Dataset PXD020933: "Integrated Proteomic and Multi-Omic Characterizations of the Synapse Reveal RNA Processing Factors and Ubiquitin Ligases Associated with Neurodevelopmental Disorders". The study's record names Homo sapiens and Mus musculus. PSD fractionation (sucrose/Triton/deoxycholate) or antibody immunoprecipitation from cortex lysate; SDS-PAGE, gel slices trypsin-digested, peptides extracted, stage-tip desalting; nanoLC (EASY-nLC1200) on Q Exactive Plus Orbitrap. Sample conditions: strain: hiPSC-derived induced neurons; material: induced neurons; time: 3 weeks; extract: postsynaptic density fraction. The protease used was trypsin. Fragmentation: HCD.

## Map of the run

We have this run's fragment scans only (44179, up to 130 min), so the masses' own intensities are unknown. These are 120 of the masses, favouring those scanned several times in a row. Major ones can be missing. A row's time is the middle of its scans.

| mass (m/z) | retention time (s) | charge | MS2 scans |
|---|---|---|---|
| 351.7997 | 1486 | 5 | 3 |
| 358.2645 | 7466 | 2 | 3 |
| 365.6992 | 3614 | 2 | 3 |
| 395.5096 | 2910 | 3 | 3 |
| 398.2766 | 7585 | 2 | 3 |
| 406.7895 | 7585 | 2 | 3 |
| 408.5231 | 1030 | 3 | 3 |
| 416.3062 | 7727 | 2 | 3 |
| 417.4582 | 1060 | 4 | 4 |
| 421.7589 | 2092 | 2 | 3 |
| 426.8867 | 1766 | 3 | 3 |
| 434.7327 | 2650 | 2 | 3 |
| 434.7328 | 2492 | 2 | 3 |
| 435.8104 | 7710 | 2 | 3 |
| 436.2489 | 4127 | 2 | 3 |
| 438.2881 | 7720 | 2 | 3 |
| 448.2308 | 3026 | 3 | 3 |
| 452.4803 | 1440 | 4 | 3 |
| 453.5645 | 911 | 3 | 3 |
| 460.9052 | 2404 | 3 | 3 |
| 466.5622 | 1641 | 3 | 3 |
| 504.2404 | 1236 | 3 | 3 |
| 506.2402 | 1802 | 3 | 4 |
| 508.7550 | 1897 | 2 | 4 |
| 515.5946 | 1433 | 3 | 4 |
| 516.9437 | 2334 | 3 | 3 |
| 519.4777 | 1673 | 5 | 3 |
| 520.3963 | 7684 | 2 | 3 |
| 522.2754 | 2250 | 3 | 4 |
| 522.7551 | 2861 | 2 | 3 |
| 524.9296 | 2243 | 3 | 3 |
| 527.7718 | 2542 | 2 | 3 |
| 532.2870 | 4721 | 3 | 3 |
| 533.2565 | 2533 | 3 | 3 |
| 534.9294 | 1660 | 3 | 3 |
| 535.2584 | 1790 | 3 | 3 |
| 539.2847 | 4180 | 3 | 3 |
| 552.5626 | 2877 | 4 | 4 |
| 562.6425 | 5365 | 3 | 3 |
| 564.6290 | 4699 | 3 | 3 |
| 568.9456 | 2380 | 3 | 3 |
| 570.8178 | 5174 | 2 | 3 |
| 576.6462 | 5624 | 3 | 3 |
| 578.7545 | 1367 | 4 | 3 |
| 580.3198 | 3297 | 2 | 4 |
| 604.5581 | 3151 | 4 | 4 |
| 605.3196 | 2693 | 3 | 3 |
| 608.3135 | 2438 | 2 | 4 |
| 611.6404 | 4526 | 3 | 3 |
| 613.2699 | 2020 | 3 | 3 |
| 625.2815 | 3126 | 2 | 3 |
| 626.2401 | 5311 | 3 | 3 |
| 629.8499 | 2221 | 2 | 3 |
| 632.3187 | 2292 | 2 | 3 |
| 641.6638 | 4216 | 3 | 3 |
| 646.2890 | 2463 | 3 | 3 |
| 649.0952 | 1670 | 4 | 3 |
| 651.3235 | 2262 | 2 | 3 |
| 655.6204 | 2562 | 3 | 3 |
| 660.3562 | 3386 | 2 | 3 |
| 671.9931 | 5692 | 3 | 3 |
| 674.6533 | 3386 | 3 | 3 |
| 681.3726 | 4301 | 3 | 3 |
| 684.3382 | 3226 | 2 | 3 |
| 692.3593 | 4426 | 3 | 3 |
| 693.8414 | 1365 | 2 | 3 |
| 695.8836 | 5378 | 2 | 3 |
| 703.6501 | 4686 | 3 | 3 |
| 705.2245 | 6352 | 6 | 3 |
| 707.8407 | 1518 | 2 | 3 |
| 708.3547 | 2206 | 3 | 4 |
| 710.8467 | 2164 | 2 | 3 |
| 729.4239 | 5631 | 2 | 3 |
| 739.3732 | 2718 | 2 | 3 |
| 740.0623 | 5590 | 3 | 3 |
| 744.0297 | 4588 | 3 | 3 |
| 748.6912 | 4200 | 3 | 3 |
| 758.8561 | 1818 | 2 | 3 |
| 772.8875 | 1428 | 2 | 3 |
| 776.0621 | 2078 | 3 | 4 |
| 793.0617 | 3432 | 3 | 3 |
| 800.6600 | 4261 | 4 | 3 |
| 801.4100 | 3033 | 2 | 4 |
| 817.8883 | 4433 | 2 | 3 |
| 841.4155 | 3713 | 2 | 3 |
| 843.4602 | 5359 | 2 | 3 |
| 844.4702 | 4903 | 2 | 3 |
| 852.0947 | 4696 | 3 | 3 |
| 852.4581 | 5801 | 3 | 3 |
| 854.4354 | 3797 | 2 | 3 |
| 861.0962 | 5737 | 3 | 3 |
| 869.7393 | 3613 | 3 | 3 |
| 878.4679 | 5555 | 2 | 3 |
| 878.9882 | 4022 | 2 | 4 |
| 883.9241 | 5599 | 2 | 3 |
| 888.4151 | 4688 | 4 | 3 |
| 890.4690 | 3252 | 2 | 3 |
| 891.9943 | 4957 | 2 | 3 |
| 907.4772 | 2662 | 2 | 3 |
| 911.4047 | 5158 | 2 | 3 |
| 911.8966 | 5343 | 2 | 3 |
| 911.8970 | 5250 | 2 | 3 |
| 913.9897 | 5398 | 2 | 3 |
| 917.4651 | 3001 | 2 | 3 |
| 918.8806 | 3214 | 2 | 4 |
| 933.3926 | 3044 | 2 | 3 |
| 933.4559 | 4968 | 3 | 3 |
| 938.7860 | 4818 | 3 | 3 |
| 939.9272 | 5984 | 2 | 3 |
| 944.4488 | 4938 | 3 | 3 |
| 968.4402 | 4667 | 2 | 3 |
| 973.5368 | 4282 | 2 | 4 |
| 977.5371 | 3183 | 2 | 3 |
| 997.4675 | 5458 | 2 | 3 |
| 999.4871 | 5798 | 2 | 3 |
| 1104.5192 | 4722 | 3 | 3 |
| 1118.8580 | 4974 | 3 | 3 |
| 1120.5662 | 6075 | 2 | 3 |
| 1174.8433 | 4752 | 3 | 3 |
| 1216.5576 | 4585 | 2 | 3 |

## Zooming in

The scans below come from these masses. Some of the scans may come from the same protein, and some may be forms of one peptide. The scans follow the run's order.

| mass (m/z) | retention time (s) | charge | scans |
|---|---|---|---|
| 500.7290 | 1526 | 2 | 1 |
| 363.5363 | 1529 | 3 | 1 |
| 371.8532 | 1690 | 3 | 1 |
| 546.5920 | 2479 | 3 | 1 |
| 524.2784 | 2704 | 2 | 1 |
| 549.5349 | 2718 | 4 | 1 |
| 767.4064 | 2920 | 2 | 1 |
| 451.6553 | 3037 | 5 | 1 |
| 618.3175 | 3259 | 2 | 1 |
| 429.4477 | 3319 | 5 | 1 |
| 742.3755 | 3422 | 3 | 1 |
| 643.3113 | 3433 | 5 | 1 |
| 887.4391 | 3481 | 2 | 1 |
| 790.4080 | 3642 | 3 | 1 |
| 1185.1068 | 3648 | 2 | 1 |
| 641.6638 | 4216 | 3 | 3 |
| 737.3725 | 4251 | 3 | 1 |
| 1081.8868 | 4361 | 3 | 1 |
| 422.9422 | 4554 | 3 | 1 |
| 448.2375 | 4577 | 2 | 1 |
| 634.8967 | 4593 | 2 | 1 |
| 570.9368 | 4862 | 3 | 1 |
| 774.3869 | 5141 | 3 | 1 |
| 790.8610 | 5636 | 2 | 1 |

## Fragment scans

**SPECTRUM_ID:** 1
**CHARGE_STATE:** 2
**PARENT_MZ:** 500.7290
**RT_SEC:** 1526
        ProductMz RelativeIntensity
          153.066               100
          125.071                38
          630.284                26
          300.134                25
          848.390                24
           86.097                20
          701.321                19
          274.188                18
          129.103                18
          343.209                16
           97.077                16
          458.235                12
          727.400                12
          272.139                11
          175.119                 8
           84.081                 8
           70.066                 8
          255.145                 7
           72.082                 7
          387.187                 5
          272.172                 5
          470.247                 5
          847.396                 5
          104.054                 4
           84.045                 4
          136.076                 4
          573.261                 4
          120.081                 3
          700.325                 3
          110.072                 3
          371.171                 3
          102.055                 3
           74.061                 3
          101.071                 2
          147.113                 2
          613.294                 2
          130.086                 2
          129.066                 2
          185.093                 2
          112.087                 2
Candidate: [+42.0106]-AWAEYYR (prob. 85%)
Source protein: Far upstream element-binding protein 2 (KHSRP, Q92945) (or a close relative)
Matched peaks:
84.045 E-H2O immonium
102.055 E immonium
112.087 R-NH3 immonium
136.076 Y immonium
175.119 y1
272.139 a2
300.134 b2
371.171 b3
630.284 y4
701.321 y5

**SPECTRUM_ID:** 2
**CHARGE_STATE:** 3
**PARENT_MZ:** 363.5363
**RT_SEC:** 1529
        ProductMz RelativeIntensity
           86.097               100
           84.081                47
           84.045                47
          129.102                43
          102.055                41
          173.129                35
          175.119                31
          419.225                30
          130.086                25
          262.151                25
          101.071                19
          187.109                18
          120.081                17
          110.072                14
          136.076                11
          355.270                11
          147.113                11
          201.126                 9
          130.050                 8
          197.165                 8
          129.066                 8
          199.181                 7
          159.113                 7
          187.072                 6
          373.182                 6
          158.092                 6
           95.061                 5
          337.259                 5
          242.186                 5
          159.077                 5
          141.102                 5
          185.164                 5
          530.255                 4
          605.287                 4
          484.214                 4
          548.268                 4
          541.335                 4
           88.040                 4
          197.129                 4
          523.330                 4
Candidate: SISLSSLEPR (prob. 40%)
Source protein: Neurobeachin-like protein 2 (NBEAL2, Q6ZNJ1), if the peptide is right
Matched peaks:
84.045 E-H2O immonium
86.097 L/I immonium
102.055 E immonium
158.092 y1-NH3
173.129 a2
175.119 y1
201.126 b2

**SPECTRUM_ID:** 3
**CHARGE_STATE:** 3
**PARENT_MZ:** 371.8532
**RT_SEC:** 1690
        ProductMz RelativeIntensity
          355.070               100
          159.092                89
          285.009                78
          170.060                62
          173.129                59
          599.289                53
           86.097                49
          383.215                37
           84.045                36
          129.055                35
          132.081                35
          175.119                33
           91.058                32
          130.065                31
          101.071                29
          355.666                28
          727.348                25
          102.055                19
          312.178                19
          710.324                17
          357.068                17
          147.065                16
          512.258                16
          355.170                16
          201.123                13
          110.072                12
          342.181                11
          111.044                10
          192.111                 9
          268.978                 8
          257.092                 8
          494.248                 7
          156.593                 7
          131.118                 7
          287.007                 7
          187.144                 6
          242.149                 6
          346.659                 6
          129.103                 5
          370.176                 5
Candidate: WSLQSEAHR (prob. 99%)
Source protein: Fascin (FSCN1, Q16658)
Matched peaks:
84.045 E-H2O immonium
86.097 L/I immonium
101.071 Q immonium
102.055 E immonium
110.072 H immonium
156.593 y2^2
159.092 W immonium
175.119 y1
192.111 y3^2
312.178 y2
355.170 y6-H2O^2
355.666 y6-NH3^2
383.215 y3
494.248 y4-H2O
512.258 y4
599.289 y5
710.324 y6-NH3
727.348 y6

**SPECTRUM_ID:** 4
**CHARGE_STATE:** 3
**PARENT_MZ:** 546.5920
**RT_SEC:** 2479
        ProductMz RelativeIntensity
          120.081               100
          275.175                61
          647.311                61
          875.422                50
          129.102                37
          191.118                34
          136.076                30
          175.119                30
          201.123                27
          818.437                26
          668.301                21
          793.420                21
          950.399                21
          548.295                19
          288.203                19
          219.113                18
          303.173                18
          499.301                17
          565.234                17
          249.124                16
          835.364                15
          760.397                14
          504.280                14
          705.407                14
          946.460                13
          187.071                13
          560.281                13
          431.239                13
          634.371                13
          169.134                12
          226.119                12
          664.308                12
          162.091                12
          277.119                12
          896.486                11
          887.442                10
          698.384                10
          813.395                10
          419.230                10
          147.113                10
Candidate: [+26.0157]-YLAADKDGNVTC[+57.0215]ER (prob. 80%)
Source protein: Fascin (FSCN1, Q16658), if the peptide is right
Matched peaks:
136.076 Y immonium
162.091 a1
175.119 y1
275.175 a2
303.173 b2
560.281 b5
565.234 y4
664.308 y5
668.301 y12^2
835.364 y7
950.399 y8

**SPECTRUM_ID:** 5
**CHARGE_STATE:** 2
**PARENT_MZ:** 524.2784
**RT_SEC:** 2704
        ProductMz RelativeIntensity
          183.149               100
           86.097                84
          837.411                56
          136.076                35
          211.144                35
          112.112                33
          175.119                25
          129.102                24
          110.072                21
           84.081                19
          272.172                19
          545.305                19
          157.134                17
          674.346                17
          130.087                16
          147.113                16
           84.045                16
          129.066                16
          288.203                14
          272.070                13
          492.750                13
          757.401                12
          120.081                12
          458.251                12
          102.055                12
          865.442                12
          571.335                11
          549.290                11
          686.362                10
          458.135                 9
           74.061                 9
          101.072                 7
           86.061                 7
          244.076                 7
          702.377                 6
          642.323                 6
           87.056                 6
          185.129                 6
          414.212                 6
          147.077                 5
Candidate: [+26.0157]-ALYEQEIR (prob. 80%)
Source protein: Neurofilament light polypeptide (NEFL, P07196), if the peptide is right
Matched peaks:
84.045 E-H2O immonium
86.097 L/I immonium
101.072 Q immonium
102.055 E immonium
136.076 Y immonium
175.119 y1
183.149 a2
211.144 b2
288.203 y2
545.305 y4
674.346 y5
837.411 y6

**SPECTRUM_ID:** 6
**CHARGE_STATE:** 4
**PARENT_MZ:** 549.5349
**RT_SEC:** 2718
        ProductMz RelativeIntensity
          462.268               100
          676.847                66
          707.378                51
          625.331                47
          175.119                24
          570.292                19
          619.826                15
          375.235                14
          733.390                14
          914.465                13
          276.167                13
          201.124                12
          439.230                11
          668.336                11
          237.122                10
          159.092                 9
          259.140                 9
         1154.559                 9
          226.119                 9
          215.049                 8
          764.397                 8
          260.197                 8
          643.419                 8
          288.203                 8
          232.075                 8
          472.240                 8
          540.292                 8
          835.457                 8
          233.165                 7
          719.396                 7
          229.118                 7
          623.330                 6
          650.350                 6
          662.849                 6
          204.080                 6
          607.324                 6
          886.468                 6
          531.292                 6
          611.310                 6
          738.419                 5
Candidate: WSVHIAMH[+57.0215]PQVNIYSVTR (prob. 25%)
Source protein: Fascin (FSCN1, Q16658), if the peptide is right
Matched peaks:
159.092 W immonium
175.119 y1
201.124 VT internal
226.119 PQ internal
259.140 y2-NH3
276.167 y2
375.235 y3
439.230 PQVN internal
462.268 y4
531.292 y9-H2O^2
540.292 y9^2
607.324 y5-H2O
623.330 b5
625.331 y5
738.419 y6

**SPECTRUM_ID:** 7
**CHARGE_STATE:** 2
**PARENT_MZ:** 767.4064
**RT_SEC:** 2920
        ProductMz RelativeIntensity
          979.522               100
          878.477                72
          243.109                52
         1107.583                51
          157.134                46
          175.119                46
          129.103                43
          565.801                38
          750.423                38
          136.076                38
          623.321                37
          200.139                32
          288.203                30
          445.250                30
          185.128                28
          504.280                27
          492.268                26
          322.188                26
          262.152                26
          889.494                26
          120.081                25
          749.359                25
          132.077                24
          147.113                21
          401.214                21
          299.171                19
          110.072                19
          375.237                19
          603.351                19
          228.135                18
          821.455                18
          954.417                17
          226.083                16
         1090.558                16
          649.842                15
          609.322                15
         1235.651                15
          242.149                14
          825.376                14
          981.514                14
Candidate: AINQQTGAFVEISR (prob. 99%)
Source protein: Far upstream element-binding protein 2 (KHSRP, Q92945)
Matched peaks:
120.081 F immonium
157.134 a2
175.119 y1
185.128 b2
200.139 IN-CO internal
228.135 IN internal
243.109 NQ internal
262.152 y2
299.171 b3
375.237 y3
504.280 y4
603.351 y5
609.322 y11-H2O^2
750.423 y6
821.455 y7
878.477 y8
979.522 y9
1090.558 y10-NH3
1107.583 y10
1235.651 y11

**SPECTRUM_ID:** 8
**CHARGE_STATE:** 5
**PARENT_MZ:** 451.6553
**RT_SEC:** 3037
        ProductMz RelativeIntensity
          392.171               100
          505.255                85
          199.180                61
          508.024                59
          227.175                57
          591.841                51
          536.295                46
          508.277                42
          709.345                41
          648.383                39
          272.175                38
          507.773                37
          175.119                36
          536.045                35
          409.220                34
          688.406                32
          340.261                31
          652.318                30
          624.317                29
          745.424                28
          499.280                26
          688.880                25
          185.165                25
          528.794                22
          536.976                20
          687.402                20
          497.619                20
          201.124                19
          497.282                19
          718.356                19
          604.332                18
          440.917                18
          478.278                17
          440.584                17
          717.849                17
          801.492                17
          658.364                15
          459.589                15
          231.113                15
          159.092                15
Candidate: LINRPIIVFRGEHGFIGC[+57.0215]R (prob. 90%)
Source protein: Fascin (FSCN1, Q16658)
Matched peaks:
175.119 y1
199.180 a2
227.175 b2
392.171 y3
505.255 y4
652.318 y5
709.345 y6

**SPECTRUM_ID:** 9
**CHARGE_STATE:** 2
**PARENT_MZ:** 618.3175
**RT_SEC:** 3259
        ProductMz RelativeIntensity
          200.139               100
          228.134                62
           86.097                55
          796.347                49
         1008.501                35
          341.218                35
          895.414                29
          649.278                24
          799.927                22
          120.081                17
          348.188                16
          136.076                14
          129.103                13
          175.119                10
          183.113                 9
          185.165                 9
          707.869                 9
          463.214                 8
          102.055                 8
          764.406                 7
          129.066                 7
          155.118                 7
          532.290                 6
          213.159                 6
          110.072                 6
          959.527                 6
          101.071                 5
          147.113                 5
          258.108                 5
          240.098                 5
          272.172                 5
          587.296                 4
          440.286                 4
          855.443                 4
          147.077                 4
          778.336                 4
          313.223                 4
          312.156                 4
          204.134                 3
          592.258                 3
Candidate: NILVFGEDGSGK (prob. 99%)
Source protein: Cytoplasmic dynein 1 light intermediate chain 2 (DYNC1LI2, O43237)
Matched peaks:
86.097 L/I immonium
102.055 E immonium
120.081 F immonium
129.103 y1-H2O
147.113 y1
185.165 LV-CO internal
200.139 a2
204.134 y2
213.159 LV internal
228.134 b2
313.223 a3
341.218 b3
348.188 y4
440.286 b4
463.214 y5
592.258 y6
649.278 y7
778.336 y8-H2O
796.347 y8
895.414 y9
1008.501 y10

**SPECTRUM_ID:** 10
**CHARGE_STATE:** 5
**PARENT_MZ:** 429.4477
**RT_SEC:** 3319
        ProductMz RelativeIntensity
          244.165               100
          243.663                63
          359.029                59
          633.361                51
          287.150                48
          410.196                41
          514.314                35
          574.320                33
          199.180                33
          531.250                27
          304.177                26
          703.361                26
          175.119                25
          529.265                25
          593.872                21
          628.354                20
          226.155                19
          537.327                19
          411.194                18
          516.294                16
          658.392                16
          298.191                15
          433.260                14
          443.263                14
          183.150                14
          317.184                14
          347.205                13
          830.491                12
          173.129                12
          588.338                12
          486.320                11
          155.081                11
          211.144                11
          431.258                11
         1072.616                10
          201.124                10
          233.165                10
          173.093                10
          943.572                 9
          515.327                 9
Candidate: FRPLNEAEILRGDKFIPK (prob. 90%)
Source protein: Kinesin heavy chain isoform 5C (KIF5C, O60282)
Matched peaks:
226.155 y2-H2O
244.165 y2
287.150 b2-NH3
304.177 b2
486.320 a4
514.314 b4
537.327 y9^2
593.872 y10^2
628.354 b5
658.392 y11^2

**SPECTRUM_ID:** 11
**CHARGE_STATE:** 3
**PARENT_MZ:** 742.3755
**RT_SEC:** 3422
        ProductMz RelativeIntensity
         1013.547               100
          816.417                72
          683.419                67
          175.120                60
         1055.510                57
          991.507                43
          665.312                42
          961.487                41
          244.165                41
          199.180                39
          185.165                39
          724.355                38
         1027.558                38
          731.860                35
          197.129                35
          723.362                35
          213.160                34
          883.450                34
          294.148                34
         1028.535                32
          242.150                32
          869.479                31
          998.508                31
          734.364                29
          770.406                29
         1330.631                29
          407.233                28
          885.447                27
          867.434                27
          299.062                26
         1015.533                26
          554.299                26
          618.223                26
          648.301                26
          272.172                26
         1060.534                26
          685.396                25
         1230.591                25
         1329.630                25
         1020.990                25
Candidate: KNGQLAASVETAGDSELFLM[+15.9949]K (prob. 90%)
Source protein: Fascin (FSCN1, Q16658)
Matched peaks:
272.172 a3
294.148 y2
407.233 y3
554.299 y4
770.406 b8
869.479 b9
883.450 y7
991.507 y9-CH4SO
998.508 b10
1055.510 y9

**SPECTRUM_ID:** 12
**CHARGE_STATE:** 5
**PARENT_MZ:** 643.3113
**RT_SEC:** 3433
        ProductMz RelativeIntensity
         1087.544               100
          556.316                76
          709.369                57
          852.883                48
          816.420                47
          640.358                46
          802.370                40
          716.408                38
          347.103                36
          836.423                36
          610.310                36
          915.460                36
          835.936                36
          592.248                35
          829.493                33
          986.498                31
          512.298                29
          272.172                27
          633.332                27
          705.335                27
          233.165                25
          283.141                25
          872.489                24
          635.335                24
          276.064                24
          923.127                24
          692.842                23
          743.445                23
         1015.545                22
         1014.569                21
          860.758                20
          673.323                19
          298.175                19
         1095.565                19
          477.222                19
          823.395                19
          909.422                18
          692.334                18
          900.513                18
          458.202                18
Candidate: C[+57.0215]DAVSVLEKEHDYRDEHLDFIQSHLR at M+1 (prob. 90%)
Source protein: Cytoplasmic dynein 1 light intermediate chain 2 (DYNC1LI2, O43237)
Matched peaks:
276.064 b2
347.103 b3
512.298 y4
610.310 y14^3
633.332 y10^2
640.358 y5
860.758 y20^3
900.513 y7
909.422 b15^2
1015.545 y8

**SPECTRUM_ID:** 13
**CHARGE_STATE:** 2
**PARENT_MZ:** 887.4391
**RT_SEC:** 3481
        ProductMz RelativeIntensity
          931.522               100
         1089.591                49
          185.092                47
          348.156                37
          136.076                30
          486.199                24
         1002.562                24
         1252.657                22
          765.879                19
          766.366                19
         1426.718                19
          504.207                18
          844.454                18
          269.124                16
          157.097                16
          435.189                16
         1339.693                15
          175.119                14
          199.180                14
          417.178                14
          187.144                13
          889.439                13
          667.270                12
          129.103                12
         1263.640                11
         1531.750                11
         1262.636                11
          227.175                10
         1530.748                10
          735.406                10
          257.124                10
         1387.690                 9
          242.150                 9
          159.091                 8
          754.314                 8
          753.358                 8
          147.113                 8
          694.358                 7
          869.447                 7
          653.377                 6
Candidate: [+26.0157]-SAYSSYSAPVSSSLSVR (prob. 85%)
Source protein: Neurofilament light polypeptide (NEFL, P07196)
Matched peaks:
136.076 Y immonium
157.097 a2
175.119 y1
185.092 b2
348.156 b3
417.178 b4-H2O
435.189 b4
504.207 b5-H2O
667.270 b6-H2O
735.406 y7
931.522 y9
1002.562 y10
1089.591 y11
1252.657 y12
1339.693 y13
1426.718 y14

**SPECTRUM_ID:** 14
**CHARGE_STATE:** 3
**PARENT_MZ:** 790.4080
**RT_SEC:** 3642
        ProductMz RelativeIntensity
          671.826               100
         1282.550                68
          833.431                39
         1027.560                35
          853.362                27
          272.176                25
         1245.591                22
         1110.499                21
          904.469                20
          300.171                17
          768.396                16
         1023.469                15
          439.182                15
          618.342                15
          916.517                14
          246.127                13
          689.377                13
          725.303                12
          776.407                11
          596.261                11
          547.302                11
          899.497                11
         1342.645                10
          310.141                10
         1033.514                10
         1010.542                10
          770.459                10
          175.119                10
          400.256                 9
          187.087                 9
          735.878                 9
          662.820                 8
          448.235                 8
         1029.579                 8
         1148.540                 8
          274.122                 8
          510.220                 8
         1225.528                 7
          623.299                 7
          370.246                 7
Candidate: KQIWTLEQPPDEAGSAAVC[+57.0215]LR (prob. 90%)
Source protein: Fascin (FSCN1, Q16658)
Matched peaks:
175.119 y1
246.127 C[+57.0215]L-CO internal
272.176 IW-CO internal
274.122 C[+57.0215]L internal
300.171 IW internal
310.141 PPD internal
370.246 b3
439.182 PPDE internal
448.235 y3
510.220 PPDEA internal
547.302 y4
618.342 y5
623.299 y12^2
662.820 y13-H2O^2
671.826 y13^2
689.377 y6
770.459 b6
776.407 y7
833.431 y8
899.497 b7
904.469 y9
1027.560 b8
1033.514 y10
1148.540 y11
1245.591 y12
1342.645 y13

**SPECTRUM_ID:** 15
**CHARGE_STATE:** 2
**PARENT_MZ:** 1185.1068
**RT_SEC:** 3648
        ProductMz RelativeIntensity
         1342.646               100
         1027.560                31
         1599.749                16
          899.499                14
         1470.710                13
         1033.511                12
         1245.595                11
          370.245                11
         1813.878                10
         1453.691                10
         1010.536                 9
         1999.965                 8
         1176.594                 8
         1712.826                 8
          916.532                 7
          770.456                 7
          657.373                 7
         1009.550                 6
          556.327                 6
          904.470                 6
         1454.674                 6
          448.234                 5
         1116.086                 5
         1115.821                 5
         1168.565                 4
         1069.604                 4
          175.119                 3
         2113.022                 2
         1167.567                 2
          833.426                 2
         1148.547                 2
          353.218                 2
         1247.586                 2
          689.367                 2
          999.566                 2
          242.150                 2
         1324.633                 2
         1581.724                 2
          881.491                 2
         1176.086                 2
Same neutral mass as scan 14, in a different charge state and at about the same time. The peaks in common include that scan's y1, y3, y8, y9, y10, y11, y12 and y13.
Candidate: KQIWTLEQPPDEAGSAAVC[+57.0215]LR (prob. 99%)
Source protein: Fascin (FSCN1, Q16658)
Matched peaks:
175.119 y1
242.150 QI internal
353.218 b3-NH3
370.245 b3
448.234 y3
556.327 b4
657.373 b5
770.456 b6
833.426 y8
881.491 b7-H2O
899.499 b7
904.470 y9
999.566 a8
1009.550 b8-H2O
1010.536 b8-NH3
1027.560 b8
1033.511 y10
1148.547 y11
1176.086 precursor-H2O^2
1176.594 precursor-NH3^2
1245.595 y12
1324.633 y13-H2O
1342.646 y13
1453.691 y14-NH3
1470.710 y14
1581.724 y15-H2O
1599.749 y15
1712.826 y16
1813.878 y17
1999.965 y18
2113.022 y19

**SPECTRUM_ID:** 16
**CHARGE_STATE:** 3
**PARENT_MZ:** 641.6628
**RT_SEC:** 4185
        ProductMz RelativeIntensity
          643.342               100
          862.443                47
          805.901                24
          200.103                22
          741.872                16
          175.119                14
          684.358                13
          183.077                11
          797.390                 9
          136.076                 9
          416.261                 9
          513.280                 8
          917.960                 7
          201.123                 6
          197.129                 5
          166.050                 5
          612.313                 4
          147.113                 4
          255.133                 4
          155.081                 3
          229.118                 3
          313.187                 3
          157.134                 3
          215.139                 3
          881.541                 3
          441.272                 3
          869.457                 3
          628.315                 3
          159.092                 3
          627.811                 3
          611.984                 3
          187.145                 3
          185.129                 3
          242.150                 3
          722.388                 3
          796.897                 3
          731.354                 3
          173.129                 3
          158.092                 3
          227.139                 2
Candidate: AQLQDLNDRFASFIER (prob. 99%)
Source protein: Neurofilament light polypeptide (NEFL, P07196)
Matched peaks:
158.092 y1-NH3
175.119 y1
183.077 b2-NH3
200.103 b2
201.123 DL-CO internal
229.118 DL internal
242.150 QL internal
313.187 b3
513.280 y8^2
627.811 y10^2
628.315 y10^2 iso1
684.358 y11^2
722.388 y6
741.872 y12^2
796.897 y13-H2O^2
797.390 y13-NH3^2
805.901 y13^2
862.443 y14^2
869.457 y7
917.960 y15-NH3^2

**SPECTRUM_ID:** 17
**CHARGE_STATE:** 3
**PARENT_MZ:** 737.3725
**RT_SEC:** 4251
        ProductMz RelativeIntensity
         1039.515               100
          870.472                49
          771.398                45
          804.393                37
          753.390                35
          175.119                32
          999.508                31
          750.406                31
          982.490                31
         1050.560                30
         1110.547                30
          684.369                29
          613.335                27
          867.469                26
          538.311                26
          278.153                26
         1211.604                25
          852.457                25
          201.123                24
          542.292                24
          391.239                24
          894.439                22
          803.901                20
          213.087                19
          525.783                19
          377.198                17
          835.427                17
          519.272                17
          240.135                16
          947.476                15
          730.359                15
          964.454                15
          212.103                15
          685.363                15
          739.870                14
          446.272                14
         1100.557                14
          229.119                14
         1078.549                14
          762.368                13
Candidate: KN[+0.9840]GQLAASVETAGDSELFLMK (prob. 95%); else KNGQ[+0.9840]LAASVETAGDSELFLMK (prob. 5%)
Too few site-determining ions to place the modification firmly.
Source protein: Fascin (FSCN1, Q16658)
Matched peaks for the first candidate:
201.123 VE-CO internal
229.119 VE internal
278.153 y2
377.198 b8-H2O^2
391.239 y3
538.311 y4
542.292 b5
613.335 b6
684.369 b7
753.390 b8-H2O
771.398 b8
852.457 b9-H2O
867.469 y7
870.472 b9
982.490 y8
999.508 b10
1039.515 y9
1100.557 b11
1110.547 y10
1211.604 y11

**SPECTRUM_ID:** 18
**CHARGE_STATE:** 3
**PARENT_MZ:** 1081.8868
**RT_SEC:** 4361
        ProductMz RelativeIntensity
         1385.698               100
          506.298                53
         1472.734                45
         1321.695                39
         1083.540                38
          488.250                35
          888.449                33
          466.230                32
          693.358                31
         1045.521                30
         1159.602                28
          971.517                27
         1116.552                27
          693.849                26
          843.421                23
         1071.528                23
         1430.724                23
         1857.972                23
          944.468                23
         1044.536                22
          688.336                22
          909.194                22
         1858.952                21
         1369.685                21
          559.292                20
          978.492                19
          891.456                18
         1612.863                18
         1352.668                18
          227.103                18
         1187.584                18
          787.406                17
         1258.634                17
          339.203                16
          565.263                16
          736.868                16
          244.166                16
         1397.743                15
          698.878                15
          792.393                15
Candidate: KYTLPPGVDPTQVSSSLSPEGTLTVEAPM[+15.9949]PK at M+1 (prob. 40%); else KYTLPPGVDPTQ[+0.9840]VSSSLSPEGTLTVEAPM[+15.9949]PK (prob. 40%)
Deamidation and a 13C precursor both add about 1 Da.
Source protein: Heat shock protein beta-1 (HSPB1, P04792)
Matched peaks for the first candidate:
227.103 PE internal
244.166 y2
466.230 PPGVD internal
488.250 y4
506.298 b4
559.292 y5
688.336 y6
693.358 y13^2
698.878 b13^2
736.868 y14^2
787.406 y7
888.449 y8
971.517 b9
1159.602 y11
1321.695 y13-CH4SO
1369.685 b27-NH3^2
1385.698 y13
1472.734 y14
1857.972 b18

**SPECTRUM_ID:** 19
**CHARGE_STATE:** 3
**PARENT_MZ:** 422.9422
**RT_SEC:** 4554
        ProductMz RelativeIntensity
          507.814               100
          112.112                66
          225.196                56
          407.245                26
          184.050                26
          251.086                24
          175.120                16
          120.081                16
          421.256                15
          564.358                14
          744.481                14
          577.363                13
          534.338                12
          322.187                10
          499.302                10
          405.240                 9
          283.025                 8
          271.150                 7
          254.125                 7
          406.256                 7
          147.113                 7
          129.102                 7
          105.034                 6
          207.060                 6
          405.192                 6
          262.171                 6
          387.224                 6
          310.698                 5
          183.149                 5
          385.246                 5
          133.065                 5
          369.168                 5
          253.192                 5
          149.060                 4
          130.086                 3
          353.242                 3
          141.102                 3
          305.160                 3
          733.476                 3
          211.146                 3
Candidate: [+26.0157]-LINRPIIVFR (prob. 80%)
Source protein: Fascin (FSCN1, Q16658), if the peptide is right
Matched peaks:
112.112 a1
120.081 F immonium
175.120 y1
183.149 PI-CO internal
211.146 PI internal
225.196 a2
253.192 b2
262.171 b4^2
271.150 NR internal
305.160 y2-NH3
310.698 b5^2
322.187 y2
421.256 y3
499.302 y8-NH3^2
507.814 y8^2
534.338 y4
564.358 y9^2
733.476 b6
744.481 y6

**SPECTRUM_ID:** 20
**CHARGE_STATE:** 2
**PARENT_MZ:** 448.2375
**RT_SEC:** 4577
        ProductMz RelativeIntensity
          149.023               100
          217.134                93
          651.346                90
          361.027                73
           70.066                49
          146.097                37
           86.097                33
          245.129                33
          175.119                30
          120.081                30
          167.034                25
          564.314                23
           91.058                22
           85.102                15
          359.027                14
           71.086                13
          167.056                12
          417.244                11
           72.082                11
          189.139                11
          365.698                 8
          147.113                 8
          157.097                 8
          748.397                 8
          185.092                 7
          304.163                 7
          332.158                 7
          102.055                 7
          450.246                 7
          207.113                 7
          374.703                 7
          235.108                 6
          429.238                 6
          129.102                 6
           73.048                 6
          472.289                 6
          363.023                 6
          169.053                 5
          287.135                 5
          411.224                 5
Candidate: unassigned

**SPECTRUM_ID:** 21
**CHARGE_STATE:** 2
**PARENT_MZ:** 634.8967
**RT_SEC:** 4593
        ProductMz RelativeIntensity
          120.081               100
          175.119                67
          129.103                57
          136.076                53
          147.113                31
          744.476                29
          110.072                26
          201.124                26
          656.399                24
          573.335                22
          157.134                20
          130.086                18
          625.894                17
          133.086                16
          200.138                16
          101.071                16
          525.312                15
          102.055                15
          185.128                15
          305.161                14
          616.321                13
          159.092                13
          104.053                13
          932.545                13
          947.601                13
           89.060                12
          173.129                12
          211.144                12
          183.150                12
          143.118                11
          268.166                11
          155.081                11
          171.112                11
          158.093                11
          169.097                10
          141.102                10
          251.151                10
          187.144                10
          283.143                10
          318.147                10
Candidate: [+27.9949]-LINRPIIVFR (prob. 40%)
Source protein: Fascin (FSCN1, Q16658), if the peptide is right
Matched peaks:
120.081 F immonium
158.093 y1-NH3
175.119 y1
305.161 y2-NH3
525.312 b4
625.894 precursor-H2O^2
744.476 y6
947.601 b8

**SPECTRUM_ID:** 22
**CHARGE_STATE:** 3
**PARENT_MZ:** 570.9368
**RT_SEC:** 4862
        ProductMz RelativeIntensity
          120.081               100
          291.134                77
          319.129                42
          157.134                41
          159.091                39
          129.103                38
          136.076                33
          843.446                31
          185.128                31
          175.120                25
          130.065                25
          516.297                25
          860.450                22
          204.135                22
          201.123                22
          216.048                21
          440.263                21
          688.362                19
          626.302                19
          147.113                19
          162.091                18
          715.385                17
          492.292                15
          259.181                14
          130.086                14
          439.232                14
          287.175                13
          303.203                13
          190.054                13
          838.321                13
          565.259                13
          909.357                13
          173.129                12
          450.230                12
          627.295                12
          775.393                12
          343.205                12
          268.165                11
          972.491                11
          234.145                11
Candidate: [+26.0157]-EYFSWEGAFQHVGK (prob. 85%)
Source protein: Elongation factor 1-gamma (EEF1G, P26641)
Matched peaks:
120.081 F immonium
129.103 y1-H2O
130.086 y1-NH3
136.076 Y immonium
147.113 y1
159.091 W immonium
204.135 y2
291.134 a2
303.203 y3
319.129 b2
440.263 y4
565.259 precursor-NH3^3
715.385 y6
843.446 y8
972.491 y9

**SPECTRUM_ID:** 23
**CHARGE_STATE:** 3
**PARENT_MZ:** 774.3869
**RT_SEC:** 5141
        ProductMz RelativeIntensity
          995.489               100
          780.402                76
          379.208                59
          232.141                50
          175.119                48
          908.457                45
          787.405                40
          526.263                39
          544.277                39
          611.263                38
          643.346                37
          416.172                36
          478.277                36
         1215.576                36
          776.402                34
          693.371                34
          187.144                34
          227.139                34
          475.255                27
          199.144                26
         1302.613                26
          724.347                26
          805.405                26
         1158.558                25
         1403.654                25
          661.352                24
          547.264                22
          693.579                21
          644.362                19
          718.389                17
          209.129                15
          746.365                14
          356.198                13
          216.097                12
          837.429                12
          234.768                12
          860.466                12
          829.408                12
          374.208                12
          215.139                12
Candidate: [+26.0157]-LSFTSVGSITSGYSQSSQVFGR (prob. 90%)
Source protein: Neurofilament light polypeptide (NEFL, P07196)
Matched peaks:
175.119 y1
187.144 IT-CO internal
199.144 a2
209.129 b2-H2O
215.139 IT internal
216.097 SQ internal
227.139 b2
232.141 y2
356.198 b3-H2O
374.208 b3
379.208 y3
475.255 b4
478.277 y4
544.277 b5-H2O
643.346 b6-H2O
661.352 b6
693.371 y6
780.402 y7
787.405 b8-H2O
805.405 b8
908.457 y8
995.489 y9
1158.558 y10
1215.576 y11
1302.613 y12
1403.654 y13

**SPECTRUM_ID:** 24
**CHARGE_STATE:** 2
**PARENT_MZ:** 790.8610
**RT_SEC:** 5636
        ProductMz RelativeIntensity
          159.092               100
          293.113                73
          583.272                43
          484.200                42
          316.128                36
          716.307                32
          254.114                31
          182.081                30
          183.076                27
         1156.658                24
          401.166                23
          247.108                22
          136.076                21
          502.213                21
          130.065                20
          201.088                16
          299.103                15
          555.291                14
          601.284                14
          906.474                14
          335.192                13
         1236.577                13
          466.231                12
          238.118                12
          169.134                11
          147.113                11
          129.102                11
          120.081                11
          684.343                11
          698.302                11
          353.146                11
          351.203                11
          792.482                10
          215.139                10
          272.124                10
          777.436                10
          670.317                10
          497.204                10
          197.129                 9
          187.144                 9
Candidate: [+42.0106]-ASAETVDPASLWEY (prob. 90%)
Source protein: Fascin (FSCN1, Q16658)
Matched peaks:
136.076 Y immonium
159.092 W immonium
182.081 y1
183.076 b2-H2O
201.088 b2
254.114 b3-H2O
272.124 b3
293.113 y2-H2O
316.128 WE internal
401.166 b4
484.200 b5-H2O
497.204 y3
502.213 b5
555.291 PASLW internal
583.272 b6-H2O
601.284 b6
698.302 b7-H2O
716.307 b7

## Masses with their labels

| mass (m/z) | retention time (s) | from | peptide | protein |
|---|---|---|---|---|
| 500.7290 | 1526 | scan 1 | [+42.0106]-AWAEYYR | KHSRP (or a close relative) |
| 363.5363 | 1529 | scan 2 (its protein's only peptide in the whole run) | SISLSSLEPR (only a guess) | NBEAL2, if the peptide is right (rests on one peptide) |
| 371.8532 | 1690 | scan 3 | WSLQSEAHR | FSCN1 |
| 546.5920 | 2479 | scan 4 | [+26.0157]-YLAADKDGNVTC[+57.0215]ER (uncertain) | FSCN1, if the peptide is right |
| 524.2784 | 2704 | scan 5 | [+26.0157]-ALYEQEIR (uncertain) | NEFL, if the peptide is right |
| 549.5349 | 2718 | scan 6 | WSVHIAMH[+57.0215]PQVNIYSVTR (only a guess) | FSCN1, if the peptide is right |
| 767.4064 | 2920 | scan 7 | AINQQTGAFVEISR | KHSRP |
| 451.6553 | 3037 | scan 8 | LINRPIIVFRGEHGFIGC[+57.0215]R | FSCN1 |
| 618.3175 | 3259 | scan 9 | NILVFGEDGSGK | DYNC1LI2 |
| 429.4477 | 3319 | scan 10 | FRPLNEAEILRGDKFIPK | KIF5C |
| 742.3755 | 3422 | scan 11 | KNGQLAASVETAGDSELFLM[+15.9949]K | FSCN1 |
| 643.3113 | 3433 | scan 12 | C[+57.0215]DAVSVLEKEHDYRDEHLDFIQSHLR at M+1 | DYNC1LI2 |
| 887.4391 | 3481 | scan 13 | [+26.0157]-SAYSSYSAPVSSSLSVR | NEFL |
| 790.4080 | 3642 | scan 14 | KQIWTLEQPPDEAGSAAVC[+57.0215]LR | FSCN1 |
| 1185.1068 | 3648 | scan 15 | KQIWTLEQPPDEAGSAAVC[+57.0215]LR | FSCN1 |
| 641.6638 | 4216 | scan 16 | AQLQDLNDRFASFIER | NEFL |
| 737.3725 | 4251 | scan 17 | KN[+0.9840]GQLAASVETAGDSELFLMK (site uncertain) | FSCN1 |
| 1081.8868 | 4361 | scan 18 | KYTLPPGVDPTQVSSSLSPEGTLTVEAPM[+15.9949]PK at M+1 (uncertain) | HSPB1 |
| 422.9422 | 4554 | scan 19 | [+26.0157]-LINRPIIVFR (uncertain) | FSCN1, if the peptide is right |
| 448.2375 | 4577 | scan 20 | unlabelled | - |
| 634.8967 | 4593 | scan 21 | [+27.9949]-LINRPIIVFR (only a guess) | FSCN1, if the peptide is right |
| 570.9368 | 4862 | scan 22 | [+26.0157]-EYFSWEGAFQHVGK | EEF1G |
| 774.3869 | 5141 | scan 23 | [+26.0157]-LSFTSVGSITSGYSQSSQVFGR | NEFL |
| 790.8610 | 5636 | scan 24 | [+42.0106]-ASAETVDPASLWEY | FSCN1 |

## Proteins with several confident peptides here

- Scans 1 and 7: 2 peptides of Far upstream element-binding protein 2 (KHSRP, Q92945). These scans cover residues 449-462 and 677-683 of its 711 residues. 1 of the peptides could also come from a close relative.
- Scans 3, 8, 11, 14, 15, 17 and 24: 5 peptides of Fascin (FSCN1, Q16658). These scans cover residues 43-63, 101-109, 359-398 and 480-493 of its 493 residues. Scans 4, 6, 19 and 21 may belong here too.
- Scans 9 and 12: 2 peptides of Cytoplasmic dynein 1 light intermediate chain 2 (DYNC1LI2, O43237). These scans cover residues 56-67 and 234-259 of its 492 residues.
- Scans 13, 16 and 23: 3 peptides of Neurofilament light polypeptide (NEFL, P07196). These scans cover residues 38-54, 92-107 and 400-421 of its 543 residues. Scan 5 may belong here too.